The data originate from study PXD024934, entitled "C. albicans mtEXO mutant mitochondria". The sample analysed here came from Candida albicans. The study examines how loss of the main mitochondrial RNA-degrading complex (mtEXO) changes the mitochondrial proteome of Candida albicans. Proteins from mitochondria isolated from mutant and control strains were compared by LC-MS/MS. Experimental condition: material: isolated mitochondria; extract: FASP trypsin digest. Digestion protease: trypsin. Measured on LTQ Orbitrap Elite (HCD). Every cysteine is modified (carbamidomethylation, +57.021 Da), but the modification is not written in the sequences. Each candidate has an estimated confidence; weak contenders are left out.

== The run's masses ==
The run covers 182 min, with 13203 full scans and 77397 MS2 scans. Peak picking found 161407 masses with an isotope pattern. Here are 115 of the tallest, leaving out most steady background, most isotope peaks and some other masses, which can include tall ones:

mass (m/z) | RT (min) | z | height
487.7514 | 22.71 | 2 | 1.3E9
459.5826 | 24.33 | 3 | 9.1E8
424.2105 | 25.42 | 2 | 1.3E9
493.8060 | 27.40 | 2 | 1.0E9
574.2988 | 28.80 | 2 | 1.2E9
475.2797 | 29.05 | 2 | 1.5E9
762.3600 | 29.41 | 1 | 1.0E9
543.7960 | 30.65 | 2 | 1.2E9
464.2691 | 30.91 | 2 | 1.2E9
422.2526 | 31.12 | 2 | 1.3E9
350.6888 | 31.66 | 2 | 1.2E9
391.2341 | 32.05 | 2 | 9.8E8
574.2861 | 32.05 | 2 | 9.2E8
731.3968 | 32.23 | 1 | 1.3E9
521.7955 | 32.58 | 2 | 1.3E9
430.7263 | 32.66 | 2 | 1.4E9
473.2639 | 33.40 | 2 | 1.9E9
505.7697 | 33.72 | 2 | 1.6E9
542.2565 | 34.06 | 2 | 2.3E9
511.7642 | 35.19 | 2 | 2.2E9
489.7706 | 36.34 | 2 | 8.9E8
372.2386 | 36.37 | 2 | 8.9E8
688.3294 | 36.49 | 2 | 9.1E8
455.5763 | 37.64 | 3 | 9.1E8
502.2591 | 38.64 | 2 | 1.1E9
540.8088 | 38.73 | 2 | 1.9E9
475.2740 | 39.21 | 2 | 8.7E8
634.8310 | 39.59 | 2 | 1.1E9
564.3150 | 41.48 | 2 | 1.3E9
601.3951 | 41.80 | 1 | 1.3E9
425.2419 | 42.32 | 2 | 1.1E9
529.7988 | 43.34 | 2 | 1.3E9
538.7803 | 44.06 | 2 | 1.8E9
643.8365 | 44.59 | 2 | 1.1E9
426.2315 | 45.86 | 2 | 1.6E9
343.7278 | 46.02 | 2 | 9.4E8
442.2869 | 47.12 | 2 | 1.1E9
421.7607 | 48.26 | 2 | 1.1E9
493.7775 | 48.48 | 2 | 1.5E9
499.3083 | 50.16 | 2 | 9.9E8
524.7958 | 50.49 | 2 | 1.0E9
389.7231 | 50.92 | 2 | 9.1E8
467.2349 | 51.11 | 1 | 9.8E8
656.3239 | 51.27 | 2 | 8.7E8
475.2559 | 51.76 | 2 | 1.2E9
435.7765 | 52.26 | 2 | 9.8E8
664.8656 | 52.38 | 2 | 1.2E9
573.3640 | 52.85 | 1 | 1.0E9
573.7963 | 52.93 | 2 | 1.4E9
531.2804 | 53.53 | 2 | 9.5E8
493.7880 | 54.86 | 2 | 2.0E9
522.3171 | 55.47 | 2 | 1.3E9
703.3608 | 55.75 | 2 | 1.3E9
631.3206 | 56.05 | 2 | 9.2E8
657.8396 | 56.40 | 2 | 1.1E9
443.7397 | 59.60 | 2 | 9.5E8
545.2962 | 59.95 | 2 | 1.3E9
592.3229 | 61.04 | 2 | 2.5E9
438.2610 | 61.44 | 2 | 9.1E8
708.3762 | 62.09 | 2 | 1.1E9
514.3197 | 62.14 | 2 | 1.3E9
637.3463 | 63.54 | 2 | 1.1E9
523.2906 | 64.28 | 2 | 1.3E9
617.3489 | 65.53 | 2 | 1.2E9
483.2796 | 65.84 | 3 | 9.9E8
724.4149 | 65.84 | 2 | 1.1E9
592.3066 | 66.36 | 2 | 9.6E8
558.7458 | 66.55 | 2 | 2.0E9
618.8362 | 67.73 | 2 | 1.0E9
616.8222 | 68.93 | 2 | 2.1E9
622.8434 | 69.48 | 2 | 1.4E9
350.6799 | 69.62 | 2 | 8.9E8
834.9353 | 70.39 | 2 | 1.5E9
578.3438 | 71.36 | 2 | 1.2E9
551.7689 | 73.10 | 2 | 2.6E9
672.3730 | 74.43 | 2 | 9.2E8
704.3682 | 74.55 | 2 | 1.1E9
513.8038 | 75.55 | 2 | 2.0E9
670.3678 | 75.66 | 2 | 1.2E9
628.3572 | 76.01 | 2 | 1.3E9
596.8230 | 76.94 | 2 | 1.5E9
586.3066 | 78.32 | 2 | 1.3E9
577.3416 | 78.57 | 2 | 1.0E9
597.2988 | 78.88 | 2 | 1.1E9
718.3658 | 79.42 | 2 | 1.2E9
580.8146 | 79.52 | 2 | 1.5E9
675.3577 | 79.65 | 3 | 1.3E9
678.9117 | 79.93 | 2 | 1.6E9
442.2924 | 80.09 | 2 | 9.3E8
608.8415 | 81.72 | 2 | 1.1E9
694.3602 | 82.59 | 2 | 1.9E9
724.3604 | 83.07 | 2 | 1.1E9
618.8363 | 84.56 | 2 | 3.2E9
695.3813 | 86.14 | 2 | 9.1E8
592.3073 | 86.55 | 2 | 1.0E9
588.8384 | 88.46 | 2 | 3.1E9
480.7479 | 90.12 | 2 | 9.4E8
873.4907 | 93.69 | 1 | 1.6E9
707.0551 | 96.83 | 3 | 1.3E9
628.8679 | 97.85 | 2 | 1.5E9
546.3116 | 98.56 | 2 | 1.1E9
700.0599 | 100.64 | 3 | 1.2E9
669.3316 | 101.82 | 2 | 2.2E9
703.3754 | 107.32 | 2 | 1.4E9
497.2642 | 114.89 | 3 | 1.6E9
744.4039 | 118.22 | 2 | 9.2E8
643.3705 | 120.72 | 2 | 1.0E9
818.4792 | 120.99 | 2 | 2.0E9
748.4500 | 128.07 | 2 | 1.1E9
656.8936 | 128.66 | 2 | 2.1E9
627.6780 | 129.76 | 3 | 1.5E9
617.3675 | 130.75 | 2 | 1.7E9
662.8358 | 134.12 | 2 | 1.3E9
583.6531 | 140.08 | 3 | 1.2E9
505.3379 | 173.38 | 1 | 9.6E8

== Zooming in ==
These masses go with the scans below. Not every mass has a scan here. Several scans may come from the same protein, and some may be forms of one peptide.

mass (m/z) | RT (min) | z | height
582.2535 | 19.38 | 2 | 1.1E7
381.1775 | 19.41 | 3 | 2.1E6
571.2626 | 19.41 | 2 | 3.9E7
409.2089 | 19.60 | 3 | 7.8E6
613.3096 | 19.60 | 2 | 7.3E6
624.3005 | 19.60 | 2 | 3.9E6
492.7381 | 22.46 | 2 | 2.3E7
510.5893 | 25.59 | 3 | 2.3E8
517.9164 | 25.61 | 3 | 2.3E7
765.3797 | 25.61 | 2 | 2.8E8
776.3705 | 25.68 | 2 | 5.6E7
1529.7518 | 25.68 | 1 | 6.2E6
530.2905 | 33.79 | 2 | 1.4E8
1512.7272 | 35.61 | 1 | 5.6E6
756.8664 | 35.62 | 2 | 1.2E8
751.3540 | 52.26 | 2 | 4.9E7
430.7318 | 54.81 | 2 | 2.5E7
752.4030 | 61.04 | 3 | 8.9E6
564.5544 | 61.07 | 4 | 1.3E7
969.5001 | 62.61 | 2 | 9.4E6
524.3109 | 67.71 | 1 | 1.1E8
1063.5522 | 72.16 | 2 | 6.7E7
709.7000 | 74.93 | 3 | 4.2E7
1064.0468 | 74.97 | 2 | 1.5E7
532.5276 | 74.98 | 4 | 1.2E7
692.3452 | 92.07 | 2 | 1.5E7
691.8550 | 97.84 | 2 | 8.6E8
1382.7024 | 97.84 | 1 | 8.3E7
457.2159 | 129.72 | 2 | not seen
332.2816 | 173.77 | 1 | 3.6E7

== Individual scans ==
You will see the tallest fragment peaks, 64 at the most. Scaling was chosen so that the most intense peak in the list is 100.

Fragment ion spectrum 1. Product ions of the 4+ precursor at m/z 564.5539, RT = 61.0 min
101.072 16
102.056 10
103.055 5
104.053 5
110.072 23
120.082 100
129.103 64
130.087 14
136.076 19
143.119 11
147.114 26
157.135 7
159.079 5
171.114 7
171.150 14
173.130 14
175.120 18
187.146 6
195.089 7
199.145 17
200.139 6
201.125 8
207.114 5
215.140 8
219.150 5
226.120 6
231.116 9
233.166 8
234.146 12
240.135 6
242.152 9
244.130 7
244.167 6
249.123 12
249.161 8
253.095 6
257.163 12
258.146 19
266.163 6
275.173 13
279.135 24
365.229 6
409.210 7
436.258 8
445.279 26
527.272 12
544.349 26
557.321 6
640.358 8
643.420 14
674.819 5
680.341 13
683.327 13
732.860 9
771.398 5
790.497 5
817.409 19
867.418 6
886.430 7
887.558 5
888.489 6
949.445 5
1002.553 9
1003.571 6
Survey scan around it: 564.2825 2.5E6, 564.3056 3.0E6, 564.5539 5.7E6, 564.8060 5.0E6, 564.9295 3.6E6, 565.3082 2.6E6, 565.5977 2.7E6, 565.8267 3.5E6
Marked peaks: y1 +K = 147.11, y2 +Q = 275.17, y4 +GI = 445.28, y5 +V = 544.35, y6 +V = 643.42, b2 +KH = 266.16, b3 +V = 365.23, b6 +EDA = 680.34, b12^2 = 683.33, b13^2 +V = 732.86, y1-H2O = 129.10, y1-NH3 = 130.09, y2-H2O = 257.16, y2-NH3 = 258.15, b12-NH3^2 = 674.82, Q immonium = 101.07, E immonium = 102.06, H immonium = 110.07, F immonium = 120.08
Peptide: KHVEDAVDNDKNVFVVGIQK via the M+1 peak - 0.99
Source protein: 37 kDa cell surface protein (CSP37, P53707)

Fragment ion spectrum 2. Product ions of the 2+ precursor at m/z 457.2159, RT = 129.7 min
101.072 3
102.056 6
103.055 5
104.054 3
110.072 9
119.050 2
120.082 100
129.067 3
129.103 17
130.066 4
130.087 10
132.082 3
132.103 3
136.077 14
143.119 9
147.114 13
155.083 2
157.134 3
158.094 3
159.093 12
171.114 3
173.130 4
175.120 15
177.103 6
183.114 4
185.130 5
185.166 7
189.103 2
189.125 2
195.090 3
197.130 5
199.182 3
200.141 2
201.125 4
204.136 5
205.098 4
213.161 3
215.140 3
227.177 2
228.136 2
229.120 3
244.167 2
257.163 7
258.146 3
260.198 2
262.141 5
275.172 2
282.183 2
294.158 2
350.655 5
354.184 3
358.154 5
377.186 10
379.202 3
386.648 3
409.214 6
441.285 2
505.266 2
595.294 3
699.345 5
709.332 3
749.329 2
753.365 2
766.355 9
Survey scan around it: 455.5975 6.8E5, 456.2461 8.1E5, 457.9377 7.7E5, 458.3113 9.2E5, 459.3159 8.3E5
Marked peaks: y1 +K = 147.11, y2 +D = 262.14, y3 +F = 409.21, y4 +W = 595.29, y5 +N = 709.33, y6 +G = 766.36, b2 +FG = 205.10, y1-H2O = 129.10, y1-NH3 = 130.09, y6-NH3 = 749.33, a2 = 177.10, int. GNW = 358.15, F immonium = 120.08, W immonium = 159.09
Peptide: FGNWFDK - 0.99
Source protein: 37 kDa cell surface protein (CSP37, P53707)

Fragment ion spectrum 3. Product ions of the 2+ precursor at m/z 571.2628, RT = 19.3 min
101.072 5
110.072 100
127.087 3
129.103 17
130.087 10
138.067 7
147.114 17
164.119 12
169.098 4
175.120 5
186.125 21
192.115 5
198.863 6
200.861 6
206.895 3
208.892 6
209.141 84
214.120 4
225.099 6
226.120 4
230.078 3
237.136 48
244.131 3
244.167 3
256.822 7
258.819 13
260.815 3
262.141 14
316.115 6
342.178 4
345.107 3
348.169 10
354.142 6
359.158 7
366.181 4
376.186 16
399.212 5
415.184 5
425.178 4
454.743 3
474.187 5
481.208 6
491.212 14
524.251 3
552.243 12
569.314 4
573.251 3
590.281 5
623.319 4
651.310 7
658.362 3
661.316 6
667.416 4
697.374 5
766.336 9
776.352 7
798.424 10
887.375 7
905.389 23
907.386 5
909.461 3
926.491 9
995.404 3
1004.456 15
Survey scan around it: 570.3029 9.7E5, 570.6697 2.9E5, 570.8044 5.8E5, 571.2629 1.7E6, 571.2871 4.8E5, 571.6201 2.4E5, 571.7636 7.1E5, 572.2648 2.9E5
Marked peaks: y1 +K = 147.11, y2 +D = 262.14, y3 +N = 376.19, y4 +D = 491.21, y5 +V = 590.28, y6 +A = 661.32, y7 +D = 776.35, y8 +E = 905.39, y9 +V = 1004.46, b2 +HV = 237.14, b3 +E = 366.18, b4 +D = 481.21, b5 +A = 552.24, b6 +V = 651.31, b7 +D = 766.34, b9 +ND = 995.40, y1-H2O = 129.10, y1-NH3 = 130.09, y2-H2O = 244.13, y3-NH3 = 359.16, y4-NH3 = 474.19, y5-NH3 = 573.25, y8-H2O = 887.38, b3-H2O = 348.17, a2 = 209.14, a5 = 524.25, a6 = 623.32, int. DN = 230.08, int. EDA = 316.12, int. DND = 345.11, int. VEDA = 415.18, H immonium = 110.07
Peptide: HVEDAVDNDK - 0.99
Source protein: 37 kDa cell surface protein (CSP37, P53707)
Further peaks fit a co-eluting peptide: NVQTQAVHSR, charge 2, m/z 570.30; its peaks: y1 = 175.12, b2 = 214.12, b3 = 342.18, y3 = 399.21, y5 = 569.31, y6 = 697.37, y7 = 798.42, y8 = 926.49

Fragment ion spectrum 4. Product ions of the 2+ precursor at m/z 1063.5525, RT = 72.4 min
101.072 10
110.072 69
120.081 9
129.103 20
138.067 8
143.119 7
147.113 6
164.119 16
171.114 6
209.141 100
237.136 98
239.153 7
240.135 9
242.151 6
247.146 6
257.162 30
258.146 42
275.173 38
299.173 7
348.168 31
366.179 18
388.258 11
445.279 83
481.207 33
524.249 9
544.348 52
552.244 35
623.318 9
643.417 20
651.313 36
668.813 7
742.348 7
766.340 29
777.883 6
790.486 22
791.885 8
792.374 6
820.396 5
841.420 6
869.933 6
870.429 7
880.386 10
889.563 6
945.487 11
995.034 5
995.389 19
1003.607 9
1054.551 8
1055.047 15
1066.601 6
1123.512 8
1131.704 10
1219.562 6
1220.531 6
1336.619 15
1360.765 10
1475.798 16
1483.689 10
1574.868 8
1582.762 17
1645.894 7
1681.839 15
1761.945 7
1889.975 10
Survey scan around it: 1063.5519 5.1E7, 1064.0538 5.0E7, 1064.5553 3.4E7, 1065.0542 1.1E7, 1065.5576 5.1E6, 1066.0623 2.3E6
Relative to scan 3, this peptide measures about 984.58 Da heavier. Shared peaks include scan 3's b2, b3, b4, b5, b6, b7 and y1. Shifted by that mass: scan 3's y3 to 1360.77 (y12 here), y4 to 1475.80 (y13 here), y5 to 1574.87 (y14 here), y6 to 1645.89 (y15 here), y8 to 1889.98 (y17 here).
Marked peaks: y1 +K = 147.11, y2 +Q = 275.17, y3 +I = 388.26, y4 +G = 445.28, y5 +V = 544.35, y6 +V = 643.42, y7 +F = 790.49, y8 +V = 889.56, y9 +N = 1003.61, y10 +K = 1131.70, y12 +ND = 1360.77, y13 +D = 1475.80, y14 +V = 1574.87, y15 +A = 1645.89, y17 +ED = 1889.98, y17^2 = 945.49, b2 +HV = 237.14, b3 +E = 366.18, b4 +D = 481.21, b5 +A = 552.24, b6 +V = 651.31, b7 +D = 766.34, b8 +N = 880.39, b10 +DK = 1123.51, b12 +NV = 1336.62, b12^2 = 668.81, b13 +F = 1483.69, b13^2 = 742.35, b14 +V = 1582.76, b14^2 = 791.89, b15 +V = 1681.84, b15^2 = 841.42, b16^2 +G = 869.93, y1-H2O = 129.10, y2-H2O = 257.16, y2-NH3 = 258.15, b3-H2O = 348.17, b11-NH3 = 1220.53, a2 = 209.14, a5 = 524.25, a6 = 623.32, parent-H2O^2 = 1054.55, parent-NH3^2 = 1055.05, int. AV-CO = 143.12, int. AV = 171.11, int. IQ = 242.15, int. VF = 247.15, int. GIQ = 299.17, Q immonium = 101.07, H immonium = 110.07, F immonium = 120.08, b16^2 isotope = 870.43
Peptide: HVEDAVDNDKNVFVVGIQK - 0.99
Source protein: 37 kDa cell surface protein (CSP37, P53707)

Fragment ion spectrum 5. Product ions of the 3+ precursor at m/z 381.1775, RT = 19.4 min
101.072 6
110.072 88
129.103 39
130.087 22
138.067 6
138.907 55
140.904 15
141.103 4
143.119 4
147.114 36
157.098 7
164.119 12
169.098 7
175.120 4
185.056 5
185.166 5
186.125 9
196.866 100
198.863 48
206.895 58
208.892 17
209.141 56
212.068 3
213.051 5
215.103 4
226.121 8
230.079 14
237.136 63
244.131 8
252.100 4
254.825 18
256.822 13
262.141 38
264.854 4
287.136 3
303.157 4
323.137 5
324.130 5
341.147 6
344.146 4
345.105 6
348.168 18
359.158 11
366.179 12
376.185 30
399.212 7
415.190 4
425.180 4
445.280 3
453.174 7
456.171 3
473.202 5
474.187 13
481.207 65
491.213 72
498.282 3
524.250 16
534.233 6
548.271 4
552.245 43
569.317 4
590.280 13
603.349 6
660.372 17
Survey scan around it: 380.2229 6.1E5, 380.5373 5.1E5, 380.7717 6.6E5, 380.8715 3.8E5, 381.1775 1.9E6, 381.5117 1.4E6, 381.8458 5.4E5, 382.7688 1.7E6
The same neutral mass as scan 3, at another charge and at about the same time. The peaks in common include that scan's b3, b4, b5, y1, y2, y3, y4 and y5.
Marked peaks: y1 +K = 147.11, y2 +D = 262.14, y3 +N = 376.19, y4 +D = 491.21, y5 +V = 590.28, b2 +HV = 237.14, b3 +E = 366.18, b4 +D = 481.21, b5 +A = 552.25, y1-H2O = 129.10, y1-NH3 = 130.09, y2-H2O = 244.13, y3-NH3 = 359.16, y4-H2O = 473.20, y4-NH3 = 474.19, b3-H2O = 348.17, b5-H2O = 534.23, a2 = 209.14, a5 = 524.25, int. VD = 215.10, int. DN = 230.08, int. VED = 344.15, int. DND = 345.11, H immonium = 110.07
Peptide: HVEDAVDNDK - 0.99
Source protein: 37 kDa cell surface protein (CSP37, P53707)

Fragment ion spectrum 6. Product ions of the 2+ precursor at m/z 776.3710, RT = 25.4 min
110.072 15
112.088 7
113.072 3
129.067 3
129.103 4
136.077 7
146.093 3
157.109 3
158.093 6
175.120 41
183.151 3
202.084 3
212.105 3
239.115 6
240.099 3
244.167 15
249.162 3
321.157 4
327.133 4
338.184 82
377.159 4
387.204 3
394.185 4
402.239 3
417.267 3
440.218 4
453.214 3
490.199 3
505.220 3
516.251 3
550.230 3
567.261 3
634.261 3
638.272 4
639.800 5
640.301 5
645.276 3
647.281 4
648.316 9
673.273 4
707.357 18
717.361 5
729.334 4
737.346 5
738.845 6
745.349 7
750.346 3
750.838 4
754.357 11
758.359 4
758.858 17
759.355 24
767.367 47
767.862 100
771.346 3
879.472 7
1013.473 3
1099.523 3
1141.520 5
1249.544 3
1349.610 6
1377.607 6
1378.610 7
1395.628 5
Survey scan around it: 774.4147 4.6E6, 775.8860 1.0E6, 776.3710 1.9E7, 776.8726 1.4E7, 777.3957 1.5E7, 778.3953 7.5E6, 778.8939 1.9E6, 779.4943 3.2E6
Marked peaks: y1 +R = 175.12, y7 = 879.47, y10^2 +HQE[Cation:Na] = 648.32, b3 +QQH = 394.19, b5 +QE[Cation:Na] = 673.27, b10 = 1249.54, b11 +Q = 1377.61, y1-H2O = 157.11, y1-NH3 = 158.09, y3-NH3 = 387.20, y8-NH3 = 1013.47, y9-NH3 = 1141.52, y10-NH3^2 = 639.80, b2-H2O = 239.12, b2-NH3 = 240.10, b3-NH3 = 377.16, b4-NH3 = 505.22, a5 = 645.28, parent-H2O^2 = 767.37, parent-NH3^2 = 767.86, H immonium = 110.07, R-NH3 immonium = 112.09, Y immonium = 136.08, y10-NH3^2 isotope = 640.30, b11 isotope = 1378.61
Peptide: QQHQELAYQTQR and a sodium ion in place of a proton (+21.982 Da), position not fixed by the fragments - 0.40
Source protein: 37 kDa cell surface protein (CSP37, P53707), if the peptide is right

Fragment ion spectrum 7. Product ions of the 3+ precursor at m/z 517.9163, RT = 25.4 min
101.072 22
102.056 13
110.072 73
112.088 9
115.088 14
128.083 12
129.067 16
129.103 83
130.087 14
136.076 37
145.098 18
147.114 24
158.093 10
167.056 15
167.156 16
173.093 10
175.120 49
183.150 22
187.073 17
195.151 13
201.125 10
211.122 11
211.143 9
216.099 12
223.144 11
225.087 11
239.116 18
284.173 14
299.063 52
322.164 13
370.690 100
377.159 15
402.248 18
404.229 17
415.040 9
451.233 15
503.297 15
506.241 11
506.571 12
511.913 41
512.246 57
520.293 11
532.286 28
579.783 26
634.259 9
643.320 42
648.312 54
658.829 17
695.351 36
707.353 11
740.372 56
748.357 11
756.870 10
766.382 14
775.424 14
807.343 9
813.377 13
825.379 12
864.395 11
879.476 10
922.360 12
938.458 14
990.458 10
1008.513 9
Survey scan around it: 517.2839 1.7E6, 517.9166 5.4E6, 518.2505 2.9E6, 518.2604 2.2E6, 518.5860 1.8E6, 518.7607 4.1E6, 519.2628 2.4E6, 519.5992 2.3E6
Marked peaks: y1 +R = 175.12, y3 +TQ = 404.23, y4 +Q = 532.29, y5 +Y = 695.35, y6 +A = 766.38, y7 +L = 879.48, y9^2 +QE[Cation:Na] = 579.78, y10^2 +H = 648.31, y1-NH3 = 158.09, b2-H2O = 239.12, b3-NH3 = 377.16, a1 = 101.07, parent-H2O^3 = 511.91, parent-NH3^3 = 512.25, H immonium = 110.07, R-NH3 immonium = 112.09, Y immonium = 136.08
Peptide: QQHQELAYQTQR plus a sodium ion in place of a proton (+21.982 Da), site not determined - 0.90
Source protein: 37 kDa cell surface protein (CSP37, P53707)

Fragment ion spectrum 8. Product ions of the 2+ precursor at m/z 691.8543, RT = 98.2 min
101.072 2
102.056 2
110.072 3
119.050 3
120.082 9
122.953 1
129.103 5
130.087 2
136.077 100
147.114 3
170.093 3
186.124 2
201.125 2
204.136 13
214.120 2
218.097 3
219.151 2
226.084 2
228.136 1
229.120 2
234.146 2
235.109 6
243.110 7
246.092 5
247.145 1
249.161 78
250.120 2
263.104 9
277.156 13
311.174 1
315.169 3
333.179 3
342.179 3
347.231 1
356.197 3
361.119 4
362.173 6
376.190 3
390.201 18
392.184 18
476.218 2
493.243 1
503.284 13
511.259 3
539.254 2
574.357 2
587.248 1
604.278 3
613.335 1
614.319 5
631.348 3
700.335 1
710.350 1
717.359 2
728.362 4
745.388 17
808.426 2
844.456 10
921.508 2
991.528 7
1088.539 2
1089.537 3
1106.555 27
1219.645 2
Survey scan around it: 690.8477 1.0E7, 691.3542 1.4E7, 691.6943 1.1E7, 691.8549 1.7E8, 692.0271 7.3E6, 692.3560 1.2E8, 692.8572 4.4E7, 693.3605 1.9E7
Marked peaks: y1 +K = 147.11, y2 +G = 204.14, y3 +E = 333.18, y4 +G = 390.20, y5 +L = 503.28, y6 +Q = 631.35, y7 +N = 745.39, y8 +V = 844.46, y9 +F = 991.53, y10 +D = 1106.56, y11 +I = 1219.65, b2 +YI = 277.16, b3 +D = 392.18, b4 +F = 539.25, y1-H2O = 129.10, y1-NH3 = 130.09, y2-H2O = 186.12, y3-H2O = 315.17, y6-H2O = 613.34, y6-NH3 = 614.32, y7-NH3 = 728.36, y10-H2O = 1088.54, y10-NH3 = 1089.54, a2 = 249.16, a4 = 511.26, int. ID-CO = 201.13, int. VN = 214.12, int. FV-CO = 219.15, int. ID = 229.12, int. DF-CO = 235.11, int. NQ = 243.11, int. FV = 247.15, int. DF = 263.10, int. VNQ = 342.18, int. NQL = 356.20, int. DFV = 362.17, int. IDF = 376.19, int. DFVN = 476.22, Q immonium = 101.07, E immonium = 102.06, F immonium = 120.08, Y immonium = 136.08
Peptide: YIDFVNQLGEGK - 0.99
Source protein: a variant or close relative of 37 kDa cell surface protein (CSP37, P53707)

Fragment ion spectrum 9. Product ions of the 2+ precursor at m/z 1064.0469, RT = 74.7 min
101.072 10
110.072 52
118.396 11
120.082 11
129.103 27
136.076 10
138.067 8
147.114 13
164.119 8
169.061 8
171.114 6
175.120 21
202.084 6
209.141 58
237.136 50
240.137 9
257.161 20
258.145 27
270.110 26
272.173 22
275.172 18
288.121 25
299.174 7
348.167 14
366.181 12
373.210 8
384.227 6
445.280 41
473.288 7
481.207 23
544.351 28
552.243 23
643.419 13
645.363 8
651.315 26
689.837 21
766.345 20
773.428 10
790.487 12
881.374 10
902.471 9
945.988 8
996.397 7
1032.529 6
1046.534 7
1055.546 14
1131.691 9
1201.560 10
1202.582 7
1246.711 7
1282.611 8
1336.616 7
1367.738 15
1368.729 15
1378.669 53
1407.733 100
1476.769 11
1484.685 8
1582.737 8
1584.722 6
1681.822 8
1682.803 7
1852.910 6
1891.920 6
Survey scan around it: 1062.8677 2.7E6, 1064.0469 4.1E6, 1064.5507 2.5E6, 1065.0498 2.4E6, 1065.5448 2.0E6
Compared with scan 4, the neutral mass is about 0.99 Da heavier. The peaks in common include scan 4's b7, y1, y2, y4, y5, y6, y7 and y10. Moved by the same mass, divided by the ion's charge: that scan's b8 to 881.37, b13 to 1484.69, b15 to 1682.80, y13 to 1476.77, y17^2 to 945.99.
Marked peaks: y1 +K = 147.11, y2 +Q = 275.17, y4 +GI = 445.28, y5 +V = 544.35, y6 +V = 643.42, y7 +F = 790.49, y10 +KNV = 1131.69, y11 +D = 1246.71, y13 +DN[Deamidated] = 1476.77, y17^2 = 945.99, b2 +HV = 237.14, b3 +E = 366.18, b4 +D = 481.21, b5 +A = 552.24, b6 +V = 651.32, b7 +D = 766.35, b8 +N[Deamidated] = 881.37, b9 +D = 996.40, b13 = 1484.69, b15 +VV = 1682.80, b17 +GI = 1852.91, y1-H2O = 129.10, y2-H2O = 257.16, y2-NH3 = 258.15, b3-H2O = 348.17, a2 = 209.14, parent-NH3^2 = 1055.55, int. AV = 171.11, int. GIQ = 299.17, Q immonium = 101.07, H immonium = 110.07, F immonium = 120.08
Peptide: HVEDAVDN[Deamidated]DKNVFVVGIQK - 0.99
Source protein: 37 kDa cell surface protein (CSP37, P53707)

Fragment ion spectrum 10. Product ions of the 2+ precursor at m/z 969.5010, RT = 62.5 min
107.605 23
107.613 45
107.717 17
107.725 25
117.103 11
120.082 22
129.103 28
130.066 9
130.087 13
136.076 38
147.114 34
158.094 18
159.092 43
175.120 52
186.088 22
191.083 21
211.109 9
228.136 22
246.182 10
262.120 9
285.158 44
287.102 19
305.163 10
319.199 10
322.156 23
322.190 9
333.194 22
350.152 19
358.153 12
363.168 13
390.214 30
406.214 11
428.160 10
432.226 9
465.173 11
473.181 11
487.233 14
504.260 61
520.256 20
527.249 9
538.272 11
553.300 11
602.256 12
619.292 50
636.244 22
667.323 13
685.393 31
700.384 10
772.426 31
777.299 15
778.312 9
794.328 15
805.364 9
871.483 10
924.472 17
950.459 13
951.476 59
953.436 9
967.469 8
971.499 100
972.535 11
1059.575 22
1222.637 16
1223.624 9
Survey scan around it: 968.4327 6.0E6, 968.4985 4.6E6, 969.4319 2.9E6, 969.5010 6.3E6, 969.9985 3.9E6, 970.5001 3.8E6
Marked peaks: y1 +K = 147.11, y2 +V = 246.18, y6 = 685.39, y7 +S = 772.43, y8 +V = 871.48, y9 +T = 972.54, y10 +S = 1059.58, y11 +Y = 1222.64, b2 +VQ = 228.14, y1-H2O = 129.10, y1-NH3 = 130.09, b2-NH3 = 211.11, Y immonium = 136.08
Peptide: VQTGTTQYSTVSPNVEVK - 0.98
Source protein: 37 kDa cell surface protein (CSP37, P53707)

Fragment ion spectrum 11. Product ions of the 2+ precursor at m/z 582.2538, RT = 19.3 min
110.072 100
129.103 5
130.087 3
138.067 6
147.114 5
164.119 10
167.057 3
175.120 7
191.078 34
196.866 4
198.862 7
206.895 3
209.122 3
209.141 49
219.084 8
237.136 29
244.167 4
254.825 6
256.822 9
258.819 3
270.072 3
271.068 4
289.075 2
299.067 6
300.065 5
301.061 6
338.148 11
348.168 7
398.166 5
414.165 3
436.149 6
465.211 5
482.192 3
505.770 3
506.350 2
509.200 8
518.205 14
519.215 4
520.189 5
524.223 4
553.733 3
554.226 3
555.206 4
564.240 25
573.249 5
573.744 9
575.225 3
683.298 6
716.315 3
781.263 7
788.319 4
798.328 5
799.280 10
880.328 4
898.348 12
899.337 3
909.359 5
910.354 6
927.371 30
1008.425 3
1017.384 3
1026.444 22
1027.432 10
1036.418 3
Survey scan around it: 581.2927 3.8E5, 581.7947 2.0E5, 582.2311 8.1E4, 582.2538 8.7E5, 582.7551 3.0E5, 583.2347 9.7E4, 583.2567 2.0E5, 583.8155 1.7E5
Compared with scan 3, this peptide measures about 21.98 Da heavier. Shared peaks include scan 3's b2 and y1. Moved by the same mass: that scan's b9 to 1017.38, y3 to 398.17, y6 to 683.30, y7 to 798.33, y8 to 927.37.
Marked peaks: y1 +K = 147.11, y3 +ND[Cation:Na] = 398.17, y6 +AVD = 683.30, y7 +D = 798.33, y8 +E = 927.37, y9 +V = 1026.44, b2 +HV = 237.14, b9 = 1017.38, b9^2 = 509.20, y1-H2O = 129.10, y1-NH3 = 130.09, y8-H2O = 909.36, y9-H2O = 1008.43, b3-H2O = 348.17, a2 = 209.14, parent-H2O^2 = 573.25, parent-NH3^2 = 573.74, H immonium = 110.07, y8-H2O isotope = 910.35
Peptide: HVEDAVDNDK with a sodium ion in place of a proton (+21.982 Da); the site is not settled - 0.90
Source protein: 37 kDa cell surface protein (CSP37, P53707)

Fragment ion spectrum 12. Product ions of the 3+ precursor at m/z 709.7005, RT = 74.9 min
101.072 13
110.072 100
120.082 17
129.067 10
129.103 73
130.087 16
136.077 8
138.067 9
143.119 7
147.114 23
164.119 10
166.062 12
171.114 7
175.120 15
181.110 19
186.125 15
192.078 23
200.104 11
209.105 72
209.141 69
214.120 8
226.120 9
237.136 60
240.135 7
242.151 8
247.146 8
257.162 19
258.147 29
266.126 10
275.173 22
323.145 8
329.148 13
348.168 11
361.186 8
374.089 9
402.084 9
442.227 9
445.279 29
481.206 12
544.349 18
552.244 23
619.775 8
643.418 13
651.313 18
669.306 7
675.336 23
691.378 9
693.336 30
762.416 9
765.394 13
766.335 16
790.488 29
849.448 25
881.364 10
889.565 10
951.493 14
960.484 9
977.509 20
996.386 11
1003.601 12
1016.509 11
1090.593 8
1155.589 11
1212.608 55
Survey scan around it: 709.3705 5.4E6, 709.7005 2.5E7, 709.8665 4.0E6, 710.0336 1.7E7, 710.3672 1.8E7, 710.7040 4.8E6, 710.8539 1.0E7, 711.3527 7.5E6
Same neutral mass as scan 9, at another charge and at about the same time. Recurring here: that scan's b8, b9, y1, y2, y4, y5, y6 and y7.
Marked peaks: y1 +K = 147.11, y2 +Q = 275.17, y4 +GI = 445.28, y5 +V = 544.35, y6 +V = 643.42, y7 +F = 790.49, y8 +V = 889.57, y9 +N = 1003.60, b2 +HV = 237.14, b4 +ED = 481.21, b5 +A = 552.24, b6 +V = 651.31, b7 +D = 766.34, b8 +N[Deamidated] = 881.36, b9 +D = 996.39, b11^2 +KN = 619.78, b12^2 +V = 669.31, y1-H2O = 129.10, y1-NH3 = 130.09, y2-H2O = 257.16, y2-NH3 = 258.15, b3-H2O = 348.17, a2 = 209.14, int. AV-CO = 143.12, int. AV = 171.11, int. NV-CO = 186.13, int. NV = 214.12, int. IQ = 242.15, int. VF = 247.15, int. NVF = 361.19, Q immonium = 101.07, H immonium = 110.07, F immonium = 120.08
Peptide: HVEDAVDN[Deamidated]DKNVFVVGIQK - 0.98
Source protein: 37 kDa cell surface protein (CSP37, P53707)

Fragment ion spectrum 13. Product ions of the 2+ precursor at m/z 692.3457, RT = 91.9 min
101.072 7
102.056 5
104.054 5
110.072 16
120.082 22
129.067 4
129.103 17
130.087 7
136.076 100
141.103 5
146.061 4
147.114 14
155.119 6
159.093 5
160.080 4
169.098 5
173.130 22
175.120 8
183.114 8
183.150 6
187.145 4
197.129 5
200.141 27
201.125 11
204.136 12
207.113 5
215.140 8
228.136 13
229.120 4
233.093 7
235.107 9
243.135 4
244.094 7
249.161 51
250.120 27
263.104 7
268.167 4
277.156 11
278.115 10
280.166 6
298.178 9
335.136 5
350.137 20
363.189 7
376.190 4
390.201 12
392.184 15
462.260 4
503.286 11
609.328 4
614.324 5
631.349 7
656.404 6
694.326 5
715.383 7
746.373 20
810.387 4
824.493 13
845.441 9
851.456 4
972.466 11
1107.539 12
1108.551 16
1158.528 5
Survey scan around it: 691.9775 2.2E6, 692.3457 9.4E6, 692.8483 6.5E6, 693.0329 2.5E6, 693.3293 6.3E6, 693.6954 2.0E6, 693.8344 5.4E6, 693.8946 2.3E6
Relative to scan 8, this peptide measures about 0.98 Da heavier. The peaks in common include that scan's b2, b3, y1, y2, y4, y5 and y6. Moved by the same mass: scan 8's y7 to 746.37, y8 to 845.44, y10 to 1107.54.
Marked peaks: y1 +K = 147.11, y2 +G = 204.14, y4 +GE = 390.20, y5 +L = 503.29, y6 +Q = 631.35, y7 +N[Deamidated] = 746.37, y8 +V = 845.44, y10 +DF = 1107.54, b2 +YI = 277.16, b3 +D = 392.18, y1-H2O = 129.10, y1-NH3 = 130.09, y6-NH3 = 614.32, a2 = 249.16, int. ID-CO = 201.13, int. ID = 229.12, int. DF-CO = 235.11, int. N[Deamidated]Q = 244.09, int. DF = 263.10, int. IDF = 376.19, Q immonium = 101.07, E immonium = 102.06, F immonium = 120.08, Y immonium = 136.08, y10 isotope = 1108.55
Peptide: YIDFVN[Deamidated]QLGEGK - 0.98
Source protein: a variant or close relative of 37 kDa cell surface protein (CSP37, P53707)

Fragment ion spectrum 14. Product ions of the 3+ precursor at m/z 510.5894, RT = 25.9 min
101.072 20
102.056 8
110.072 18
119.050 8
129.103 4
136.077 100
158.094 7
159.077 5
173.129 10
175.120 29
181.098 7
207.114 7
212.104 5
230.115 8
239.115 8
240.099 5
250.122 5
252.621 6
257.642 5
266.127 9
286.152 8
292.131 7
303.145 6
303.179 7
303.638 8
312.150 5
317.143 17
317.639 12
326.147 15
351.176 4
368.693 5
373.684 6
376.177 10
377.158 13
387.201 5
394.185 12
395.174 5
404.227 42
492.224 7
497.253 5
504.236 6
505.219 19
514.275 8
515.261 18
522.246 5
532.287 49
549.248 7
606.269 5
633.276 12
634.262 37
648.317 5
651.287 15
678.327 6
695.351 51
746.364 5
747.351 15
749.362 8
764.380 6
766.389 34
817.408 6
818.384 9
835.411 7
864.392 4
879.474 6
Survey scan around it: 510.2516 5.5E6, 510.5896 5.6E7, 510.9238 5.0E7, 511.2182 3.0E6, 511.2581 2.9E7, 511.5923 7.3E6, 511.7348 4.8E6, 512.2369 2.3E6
Relative to scan 7, the neutral mass is about 21.98 Da lighter. The peaks in common include scan 7's y1, y3, y4, y5, y6 and y7.
Marked peaks: y1 +R = 175.12, y2 +Q = 303.18, y3 +T = 404.23, y4 +Q = 532.29, y5 +Y = 695.35, y6 +A = 766.39, y7 +L = 879.47, b3 +QQH = 394.19, b4 +Q = 522.25, b5 +E = 651.29, b5^2 = 326.15, b6 +L = 764.38, b7 +A = 835.41, b11^2 = 678.33, y1-NH3 = 158.09, y2-NH3 = 286.15, y3-NH3 = 387.20, y4-H2O = 514.28, y4-NH3 = 515.26, y4-H2O^2 = 257.64, y6-NH3 = 749.36, b2-H2O = 239.12, b2-NH3 = 240.10, b3-H2O = 376.18, b3-NH3 = 377.16, b4-H2O = 504.24, b4-NH3 = 505.22, b4-H2O^2 = 252.62, b5-H2O = 633.28, b5-NH3 = 634.26, b5-H2O^2 = 317.14, b5-NH3^2 = 317.64, b6-H2O = 746.36, b6-NH3 = 747.35, b6-H2O^2 = 373.68, b7-H2O = 817.41, b7-NH3 = 818.38, a1 = 101.07, int. QT-H2O = 212.10, int. QT = 230.12, int. QH = 266.13, int. YQ = 292.13, E immonium = 102.06, H immonium = 110.07, Y immonium = 136.08
Peptide: QQHQELAYQTQR - 0.99
Source protein: 37 kDa cell surface protein (CSP37, P53707)

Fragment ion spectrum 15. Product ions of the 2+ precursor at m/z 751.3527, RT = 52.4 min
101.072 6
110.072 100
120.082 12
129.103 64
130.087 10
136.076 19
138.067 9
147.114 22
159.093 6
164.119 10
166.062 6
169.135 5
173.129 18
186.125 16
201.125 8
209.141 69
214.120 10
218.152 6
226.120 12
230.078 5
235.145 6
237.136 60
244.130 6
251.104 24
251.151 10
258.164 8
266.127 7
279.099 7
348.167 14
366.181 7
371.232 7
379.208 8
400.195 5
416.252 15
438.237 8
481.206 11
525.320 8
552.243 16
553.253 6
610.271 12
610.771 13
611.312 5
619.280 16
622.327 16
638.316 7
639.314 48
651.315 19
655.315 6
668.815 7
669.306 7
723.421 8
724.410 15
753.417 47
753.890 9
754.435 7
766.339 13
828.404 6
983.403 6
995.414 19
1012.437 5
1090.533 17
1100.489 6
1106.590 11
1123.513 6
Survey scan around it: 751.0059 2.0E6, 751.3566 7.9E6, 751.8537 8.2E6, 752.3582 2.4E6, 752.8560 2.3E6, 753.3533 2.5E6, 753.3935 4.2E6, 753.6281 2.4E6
Against scan 3, this peptide measures about 360.18 Da heavier. The peaks in common include that scan's b2, b3, b4, b5, b6, b7 and b9. Moved by the same mass: that scan's y2 to 622.33 (y5 here).
Marked peaks: y5 = 622.33, b2 +HV = 237.14, b3 +E = 366.18, b4 +D = 481.21, b5 +A = 552.24, b6 +V = 651.32, b7 +D = 766.34, b9 +ND = 995.41, b10 +K = 1123.51, b11^2 +N = 619.28, b12^2 +V = 668.82, b3-H2O = 348.17, b10-H2O^2 = 553.25, b11-H2O^2 = 610.27, b11-NH3^2 = 610.77, a2 = 209.14, int. NV-CO = 186.13, int. NV = 214.12, int. DN = 230.08, int. DK = 244.13, H immonium = 110.07, F immonium = 120.08
Peptide: HVEDAVDNDKNVF - 0.99
Source protein: 37 kDa cell surface protein (CSP37, P53707)

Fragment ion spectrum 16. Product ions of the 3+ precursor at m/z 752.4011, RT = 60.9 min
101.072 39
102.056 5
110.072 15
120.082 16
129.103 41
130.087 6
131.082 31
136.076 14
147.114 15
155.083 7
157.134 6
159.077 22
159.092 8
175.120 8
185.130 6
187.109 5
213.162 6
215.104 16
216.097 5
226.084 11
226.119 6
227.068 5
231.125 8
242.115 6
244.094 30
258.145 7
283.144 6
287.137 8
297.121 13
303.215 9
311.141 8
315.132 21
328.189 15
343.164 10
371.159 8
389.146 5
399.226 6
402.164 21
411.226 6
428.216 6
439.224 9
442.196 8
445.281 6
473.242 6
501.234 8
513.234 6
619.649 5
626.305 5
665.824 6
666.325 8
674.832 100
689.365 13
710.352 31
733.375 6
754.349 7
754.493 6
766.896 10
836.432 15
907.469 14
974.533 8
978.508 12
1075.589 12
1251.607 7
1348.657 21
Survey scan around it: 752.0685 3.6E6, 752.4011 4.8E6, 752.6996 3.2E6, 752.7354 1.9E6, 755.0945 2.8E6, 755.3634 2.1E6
Marked peaks: y1 +K = 147.11, y4 +GIQ = 445.28, b11 = 1251.61, b11^2 = 626.31, y1-H2O = 129.10, y1-NH3 = 130.09, y2-NH3 = 258.15, Q immonium = 101.07, E immonium = 102.06, H immonium = 110.07, F immonium = 120.08
Peptide: KHVEDAVDNDKNVFVVGIQK via the M+1 peak - 0.35; KHVEDAVDNDKN[Deamidated]VFVVGIQK - 0.10
The extra dalton could be deamidation or an isotope peak.
Source protein: 37 kDa cell surface protein (CSP37, P53707), if the peptide is right

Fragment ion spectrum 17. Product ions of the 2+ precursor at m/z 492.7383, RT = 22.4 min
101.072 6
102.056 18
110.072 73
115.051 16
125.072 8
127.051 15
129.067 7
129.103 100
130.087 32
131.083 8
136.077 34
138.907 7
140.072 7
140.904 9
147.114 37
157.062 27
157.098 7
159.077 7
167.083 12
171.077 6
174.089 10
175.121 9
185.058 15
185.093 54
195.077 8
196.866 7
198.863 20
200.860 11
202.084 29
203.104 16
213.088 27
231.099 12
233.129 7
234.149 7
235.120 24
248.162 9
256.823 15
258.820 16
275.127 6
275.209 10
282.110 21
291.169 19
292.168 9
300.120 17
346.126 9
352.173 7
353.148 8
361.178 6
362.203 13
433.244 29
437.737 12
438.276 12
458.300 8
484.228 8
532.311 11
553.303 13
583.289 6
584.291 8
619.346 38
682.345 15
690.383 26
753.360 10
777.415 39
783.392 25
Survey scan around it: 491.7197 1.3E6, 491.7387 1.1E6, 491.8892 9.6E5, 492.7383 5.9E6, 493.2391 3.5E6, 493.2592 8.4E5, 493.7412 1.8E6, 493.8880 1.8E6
Marked peaks: y1 +K = 147.11, y2 +K = 275.21, y3 +Y = 438.28, y4 +D = 553.30, y5 +E = 682.35, y6 +T = 783.39, b2 +SN = 202.08, y1-H2O = 129.10, y1-NH3 = 130.09, b2-NH3 = 185.06, a2 = 174.09, parent-NH3^2 = 484.23, int. TED = 346.13, E immonium = 102.06, Y immonium = 136.08
Peptide: SNTEDYKK - 0.99
Source protein: a variant or close relative of 37 kDa cell surface protein (CSP37, P53707)

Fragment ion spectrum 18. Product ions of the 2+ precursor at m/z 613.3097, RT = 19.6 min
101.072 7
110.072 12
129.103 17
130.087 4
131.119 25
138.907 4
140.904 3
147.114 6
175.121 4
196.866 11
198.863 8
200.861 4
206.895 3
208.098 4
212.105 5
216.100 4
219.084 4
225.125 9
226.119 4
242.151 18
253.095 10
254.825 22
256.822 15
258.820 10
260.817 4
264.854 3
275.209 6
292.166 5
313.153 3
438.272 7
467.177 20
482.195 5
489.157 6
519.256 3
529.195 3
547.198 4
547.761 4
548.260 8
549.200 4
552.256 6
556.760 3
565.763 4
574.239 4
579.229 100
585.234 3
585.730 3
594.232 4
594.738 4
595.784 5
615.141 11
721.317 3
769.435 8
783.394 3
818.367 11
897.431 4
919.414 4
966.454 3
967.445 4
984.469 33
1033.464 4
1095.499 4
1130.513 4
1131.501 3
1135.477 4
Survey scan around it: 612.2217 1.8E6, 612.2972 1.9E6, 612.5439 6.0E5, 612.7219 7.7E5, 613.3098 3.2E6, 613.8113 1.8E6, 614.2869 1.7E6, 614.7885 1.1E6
Against scan 17, the neutral mass is about 241.14 Da heavier. The peaks in common include scan 17's y1, y2, y3 and y6.
Marked peaks: y1 +K = 147.11, y2 +K = 275.21, y3 +Y = 438.27, y6 +TED = 783.39, y7 +N = 897.43, y8 +S = 984.47, y9^2 +Q = 556.76, b2 +LQ = 242.15, y1-H2O = 129.10, y1-NH3 = 130.09, y8-H2O = 966.45, y8-NH3 = 967.45, y9-NH3 = 1095.50, y9-H2O^2 = 547.76, y9-NH3^2 = 548.26, b2-NH3 = 225.13, Q immonium = 101.07
Peptide: LQSNTEDYKK - 0.99
Source protein: a variant or close relative of 37 kDa cell surface protein (CSP37, P53707)

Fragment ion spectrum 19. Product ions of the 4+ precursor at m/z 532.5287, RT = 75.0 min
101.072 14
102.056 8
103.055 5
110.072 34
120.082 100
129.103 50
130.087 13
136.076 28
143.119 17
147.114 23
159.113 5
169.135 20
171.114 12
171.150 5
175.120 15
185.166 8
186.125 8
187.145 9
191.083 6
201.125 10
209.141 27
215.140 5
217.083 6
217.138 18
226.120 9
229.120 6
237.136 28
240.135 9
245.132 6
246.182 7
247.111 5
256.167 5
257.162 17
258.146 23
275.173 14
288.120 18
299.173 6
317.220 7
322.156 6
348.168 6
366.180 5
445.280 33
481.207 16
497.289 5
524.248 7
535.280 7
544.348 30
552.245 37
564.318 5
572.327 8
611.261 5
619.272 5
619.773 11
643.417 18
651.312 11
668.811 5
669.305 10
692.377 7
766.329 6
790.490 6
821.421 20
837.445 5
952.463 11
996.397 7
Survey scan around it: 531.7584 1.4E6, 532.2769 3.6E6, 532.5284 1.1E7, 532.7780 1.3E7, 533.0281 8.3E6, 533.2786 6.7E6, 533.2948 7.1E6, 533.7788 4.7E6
The same neutral mass as scan 12, at another charge and at about the same time. The peaks in common include that scan's b11^2, b12^2, y1, y2, y4, y5, y6 and y7.
Marked peaks: y1 +K = 147.11, y2 +Q = 275.17, y4 +GI = 445.28, y5 +V = 544.35, y6 +V = 643.42, y7 +F = 790.49, b2 +HV = 237.14, b3 +E = 366.18, b4 +D = 481.21, b5 +A = 552.25, b6 +V = 651.31, b9 +DN[Deamidated]D = 996.40, b11^2 +KN = 619.77, b12^2 +V = 669.31, y1-H2O = 129.10, y1-NH3 = 130.09, y2-H2O = 257.16, y2-NH3 = 258.15, b3-H2O = 348.17, b11-NH3^2 = 611.26, a2 = 209.14, a5 = 524.25, int. AV-CO = 143.12, int. AV = 171.11, int. VE-CO = 201.13, int. VE = 229.12, int. VVG = 256.17, int. GIQ = 299.17, Q immonium = 101.07, E immonium = 102.06, H immonium = 110.07, F immonium = 120.08
Peptide: HVEDAVDN[Deamidated]DKNVFVVGIQK - 0.70; HVEDAVDNDKNVFVVGIQK via the M+1 peak - 0.15; HVEDAVDNDKN[Deamidated]VFVVGIQK - 0.10
Source protein: 37 kDa cell surface protein (CSP37, P53707)

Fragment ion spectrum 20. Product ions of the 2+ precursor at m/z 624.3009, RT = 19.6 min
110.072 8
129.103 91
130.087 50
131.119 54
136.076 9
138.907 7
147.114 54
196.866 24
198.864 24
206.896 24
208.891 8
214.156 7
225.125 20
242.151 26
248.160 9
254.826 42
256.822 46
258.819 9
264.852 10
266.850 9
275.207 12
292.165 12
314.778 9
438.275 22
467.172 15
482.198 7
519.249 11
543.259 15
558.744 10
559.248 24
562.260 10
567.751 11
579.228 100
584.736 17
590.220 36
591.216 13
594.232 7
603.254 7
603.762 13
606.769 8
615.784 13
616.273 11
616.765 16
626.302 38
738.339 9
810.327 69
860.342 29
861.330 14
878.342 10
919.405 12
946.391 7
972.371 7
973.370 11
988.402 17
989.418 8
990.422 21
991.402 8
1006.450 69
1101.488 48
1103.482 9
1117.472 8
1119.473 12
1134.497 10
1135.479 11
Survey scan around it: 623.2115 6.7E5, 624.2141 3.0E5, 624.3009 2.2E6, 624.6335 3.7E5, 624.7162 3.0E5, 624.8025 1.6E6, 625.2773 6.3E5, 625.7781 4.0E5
Against scan 18, the neutral mass is about 21.98 Da heavier. Recurring here: that scan's b2, y1, y2 and y3. Shifted by that mass, divided by the ion's charge: that scan's y7 to 919.41, y8 to 1006.45, y9^2 to 567.75.
Marked peaks: y1 +K = 147.11, y2 +K = 275.21, y3 +Y = 438.28, y7 = 919.41, y8 +S = 1006.45, y9 +Q = 1134.50, y9^2 = 567.75, b2 +LQ = 242.15, b7 = 810.33, b8 +Y = 973.37, b9 +K = 1101.49, y1-H2O = 129.10, y1-NH3 = 130.09, y8-NH3 = 989.42, y9-NH3 = 1117.47, y9-H2O^2 = 558.74, y9-NH3^2 = 559.25, b2-NH3 = 225.13, a2 = 214.16, parent-NH3^2 = 615.78, Y immonium = 136.08
Peptide: LQSNTEDYKK plus a sodium ion in place of a proton (+21.982 Da), site not determined - 0.90
Source protein: a variant or close relative of 37 kDa cell surface protein (CSP37, P53707)

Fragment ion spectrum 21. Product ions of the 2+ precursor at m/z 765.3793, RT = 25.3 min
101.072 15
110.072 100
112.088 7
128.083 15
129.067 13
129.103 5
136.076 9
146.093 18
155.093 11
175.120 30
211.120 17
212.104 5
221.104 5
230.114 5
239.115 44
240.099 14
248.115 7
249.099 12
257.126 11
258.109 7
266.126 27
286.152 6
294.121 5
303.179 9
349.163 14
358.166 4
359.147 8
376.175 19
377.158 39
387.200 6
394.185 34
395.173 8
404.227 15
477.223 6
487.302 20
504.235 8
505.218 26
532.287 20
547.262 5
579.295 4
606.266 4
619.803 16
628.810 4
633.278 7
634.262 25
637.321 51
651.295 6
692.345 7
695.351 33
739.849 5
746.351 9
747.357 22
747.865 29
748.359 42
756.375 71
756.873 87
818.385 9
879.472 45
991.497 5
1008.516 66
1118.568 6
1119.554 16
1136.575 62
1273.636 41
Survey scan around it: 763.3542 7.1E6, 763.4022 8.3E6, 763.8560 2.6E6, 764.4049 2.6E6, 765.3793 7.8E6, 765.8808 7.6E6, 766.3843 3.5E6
Same neutral mass as scan 14, in a different charge state. The peaks in common include scan 14's b3, y1, y2, y3, y4, y5 and y7.
Marked peaks: y1 +R = 175.12, y2 +Q = 303.18, y3 +T = 404.23, y4 +Q = 532.29, y5 +Y = 695.35, y7 +LA = 879.47, y8 +E = 1008.52, y9 +Q = 1136.58, y10 +H = 1273.64, y10^2 = 637.32, b2 +QQ = 257.13, b3 +H = 394.19, y2-NH3 = 286.15, y3-NH3 = 387.20, y8-NH3 = 991.50, y9-H2O = 1118.57, y9-NH3 = 1119.55, y10-NH3^2 = 628.81, y11-H2O^2 = 692.35, b2-H2O = 239.12, b2-NH3 = 240.10, b3-H2O = 376.18, b3-NH3 = 377.16, b4-H2O = 504.24, b4-NH3 = 505.22, b5-H2O = 633.28, b5-NH3 = 634.26, b7-NH3 = 818.39, a1 = 101.07, parent-H2O^2 = 756.38, parent-NH3^2 = 756.87, int. QT-H2O = 212.10, int. QT = 230.11, int. QE = 258.11, int. QH = 266.13, H immonium = 110.07, R-NH3 immonium = 112.09, Y immonium = 136.08
Peptide: QQHQELAYQTQR - 0.99
Source protein: 37 kDa cell surface protein (CSP37, P53707)

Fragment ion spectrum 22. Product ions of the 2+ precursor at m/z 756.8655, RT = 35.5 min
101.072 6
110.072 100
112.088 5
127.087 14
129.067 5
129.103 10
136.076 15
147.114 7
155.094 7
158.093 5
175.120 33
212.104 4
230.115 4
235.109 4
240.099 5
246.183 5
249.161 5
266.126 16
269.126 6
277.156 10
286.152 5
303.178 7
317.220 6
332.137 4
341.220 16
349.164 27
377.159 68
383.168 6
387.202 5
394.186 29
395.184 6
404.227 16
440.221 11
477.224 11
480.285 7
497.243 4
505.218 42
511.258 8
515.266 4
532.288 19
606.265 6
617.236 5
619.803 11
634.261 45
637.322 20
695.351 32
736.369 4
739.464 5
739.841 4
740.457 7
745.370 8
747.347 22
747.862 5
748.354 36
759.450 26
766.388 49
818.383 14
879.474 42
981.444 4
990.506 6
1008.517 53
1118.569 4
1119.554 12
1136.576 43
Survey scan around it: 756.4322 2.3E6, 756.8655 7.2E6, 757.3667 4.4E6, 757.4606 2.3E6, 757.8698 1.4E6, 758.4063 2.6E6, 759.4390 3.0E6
Against scan 21, the neutral mass is about 17.03 Da lighter. Recurring here: that scan's y2, y3, y4, y5, y7, y8, y9 and y10^2. Moved by the same mass: scan 21's b2 to 240.10, b3 to 377.16.
Marked peaks: y1 +R = 175.12, y2 +Q = 303.18, y3 +T = 404.23, y4 +Q = 532.29, y5 +Y = 695.35, y6 +A = 766.39, y7 +L = 879.47, y8 +E = 1008.52, y9 +Q = 1136.58, y10^2 +H = 637.32, b2 +[Gln->pyro-Glu]-QQ = 240.10, b3 +H = 377.16, b4 +Q = 505.22, b5 +E = 634.26, b6 +L = 747.35, b7 +A = 818.38, b8 +Y = 981.44, y1-NH3 = 158.09, y2-NH3 = 286.15, y3-NH3 = 387.20, y8-H2O = 990.51, y9-H2O = 1118.57, y9-NH3 = 1119.55, b5-NH3 = 617.24, a2 = 212.10, a3 = 349.16, a4 = 477.22, a5 = 606.27, parent-H2O^2 = 747.86, parent-NH3^2 = 748.35, int. QT = 230.12, int. AY = 235.11, int. QH = 266.13, int. QHQ = 394.19, Q immonium = 101.07, H immonium = 110.07, R-NH3 immonium = 112.09, Y immonium = 136.08
Peptide: [Gln->pyro-Glu]-QQHQELAYQTQR - 0.99
Source protein: 37 kDa cell surface protein (CSP37, P53707)

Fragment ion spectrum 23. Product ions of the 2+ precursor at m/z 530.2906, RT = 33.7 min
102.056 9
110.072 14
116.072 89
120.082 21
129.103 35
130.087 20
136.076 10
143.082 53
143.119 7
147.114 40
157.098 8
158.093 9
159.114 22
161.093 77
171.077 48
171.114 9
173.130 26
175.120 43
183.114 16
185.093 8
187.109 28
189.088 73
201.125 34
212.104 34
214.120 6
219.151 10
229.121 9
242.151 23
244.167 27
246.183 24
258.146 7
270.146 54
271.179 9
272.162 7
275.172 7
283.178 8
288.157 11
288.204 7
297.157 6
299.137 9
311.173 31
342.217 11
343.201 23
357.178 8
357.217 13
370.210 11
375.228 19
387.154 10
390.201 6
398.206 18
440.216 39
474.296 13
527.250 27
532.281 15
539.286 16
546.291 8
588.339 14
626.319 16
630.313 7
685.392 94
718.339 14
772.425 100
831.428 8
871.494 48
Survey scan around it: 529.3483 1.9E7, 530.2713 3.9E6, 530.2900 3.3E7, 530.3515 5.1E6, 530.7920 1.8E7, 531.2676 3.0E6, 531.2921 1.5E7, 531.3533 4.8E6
Relative to scan 10, the neutral mass is about 878.42 Da lighter. The peaks in common include that scan's y1, y2, y6, y7 and y8.
Marked peaks: y1 +K = 147.11, y2 +V = 246.18, y3 +E = 375.23, y4 +V = 474.30, y5 +N = 588.34, y6 +P = 685.39, y6^2 = 343.20, y7 +S = 772.43, y8 +V = 871.49, b2 +ST = 189.09, b3 +V = 288.16, y1-H2O = 129.10, y1-NH3 = 130.09, y3-H2O = 357.22, b2-H2O = 171.08, b3-H2O = 270.15, b4-H2O = 357.18, a2 = 161.09, int. SP-CO = 157.10, int. VS-CO = 159.11, int. TV-CO = 173.13, int. TV-H2O = 183.11, int. SP = 185.09, int. VS = 187.11, int. TV = 201.13, int. PN = 212.10, int. NV = 214.12, int. VE = 229.12, int. SPN = 299.14, int. PNV = 311.17, int. VSPN = 398.21, int. PNVE = 440.22, int. PNVEV = 539.29, E immonium = 102.06
Peptide: STVSPNVEVK - 0.99
Source protein: 37 kDa cell surface protein (CSP37, P53707)

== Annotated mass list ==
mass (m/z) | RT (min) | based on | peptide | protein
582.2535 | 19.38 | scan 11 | HVEDAVDNDK and a sodium ion in place of a proton (+21.982 Da), position not fixed by the fragments | CSP37
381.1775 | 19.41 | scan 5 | HVEDAVDNDK | CSP37
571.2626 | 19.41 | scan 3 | HVEDAVDNDK | CSP37
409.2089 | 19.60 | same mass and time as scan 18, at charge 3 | LQSNTEDYKK | a variant or close relative of CSP37
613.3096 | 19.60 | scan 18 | LQSNTEDYKK | a variant or close relative of CSP37
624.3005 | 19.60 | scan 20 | LQSNTEDYKK with a sodium ion in place of a proton (+21.982 Da) (unlocalised) | a variant or close relative of CSP37
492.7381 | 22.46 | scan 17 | SNTEDYKK | a variant or close relative of CSP37
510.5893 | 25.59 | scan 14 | QQHQELAYQTQR | CSP37
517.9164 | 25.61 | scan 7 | QQHQELAYQTQR with a sodium ion in place of a proton (+21.982 Da); the site is not settled | CSP37
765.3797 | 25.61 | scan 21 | QQHQELAYQTQR | CSP37
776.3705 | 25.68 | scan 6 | QQHQELAYQTQR, carrying a sodium ion in place of a proton (+21.982 Da) at an undetermined site (only a guess) | CSP37, if the peptide is right
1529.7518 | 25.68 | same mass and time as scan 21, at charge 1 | QQHQELAYQTQR | CSP37
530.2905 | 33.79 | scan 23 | STVSPNVEVK | CSP37
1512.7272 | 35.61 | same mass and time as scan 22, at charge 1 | [Gln->pyro-Glu]-QQHQELAYQTQR | CSP37
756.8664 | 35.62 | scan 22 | [Gln->pyro-Glu]-QQHQELAYQTQR | CSP37
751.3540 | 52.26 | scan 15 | HVEDAVDNDKNVF | CSP37
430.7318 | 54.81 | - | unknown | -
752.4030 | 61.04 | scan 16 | KHVEDAVDNDKNVFVVGIQK via the M+1 peak (only a guess) | CSP37, if the peptide is right
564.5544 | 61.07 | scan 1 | KHVEDAVDNDKNVFVVGIQK via the M+1 peak | CSP37
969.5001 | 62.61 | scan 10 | VQTGTTQYSTVSPNVEVK | CSP37
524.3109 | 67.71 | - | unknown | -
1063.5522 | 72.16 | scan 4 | HVEDAVDNDKNVFVVGIQK | CSP37
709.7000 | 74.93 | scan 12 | HVEDAVDN[Deamidated]DKNVFVVGIQK | CSP37
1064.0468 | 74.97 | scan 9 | HVEDAVDN[Deamidated]DKNVFVVGIQK | CSP37
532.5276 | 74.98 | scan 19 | HVEDAVDN[Deamidated]DKNVFVVGIQK (modification uncertain) | CSP37
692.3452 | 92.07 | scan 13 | YIDFVN[Deamidated]QLGEGK | a variant or close relative of CSP37
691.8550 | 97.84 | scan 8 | YIDFVNQLGEGK | a variant or close relative of CSP37
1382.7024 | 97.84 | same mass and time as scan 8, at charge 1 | YIDFVNQLGEGK | a variant or close relative of CSP37
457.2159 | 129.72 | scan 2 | FGNWFDK | CSP37
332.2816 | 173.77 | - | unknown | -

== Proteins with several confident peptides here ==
- Scans 1, 2, 3, 4, 5, 7, 8, 9, 10, 11, 12, 13, 14, 15, 17, 18, 19, 20, 21, 22 and 23: 11 peptides of 37 kDa cell surface protein (CSP37, P53707) or of its close relatives. Scans 6 and 16 may belong here too.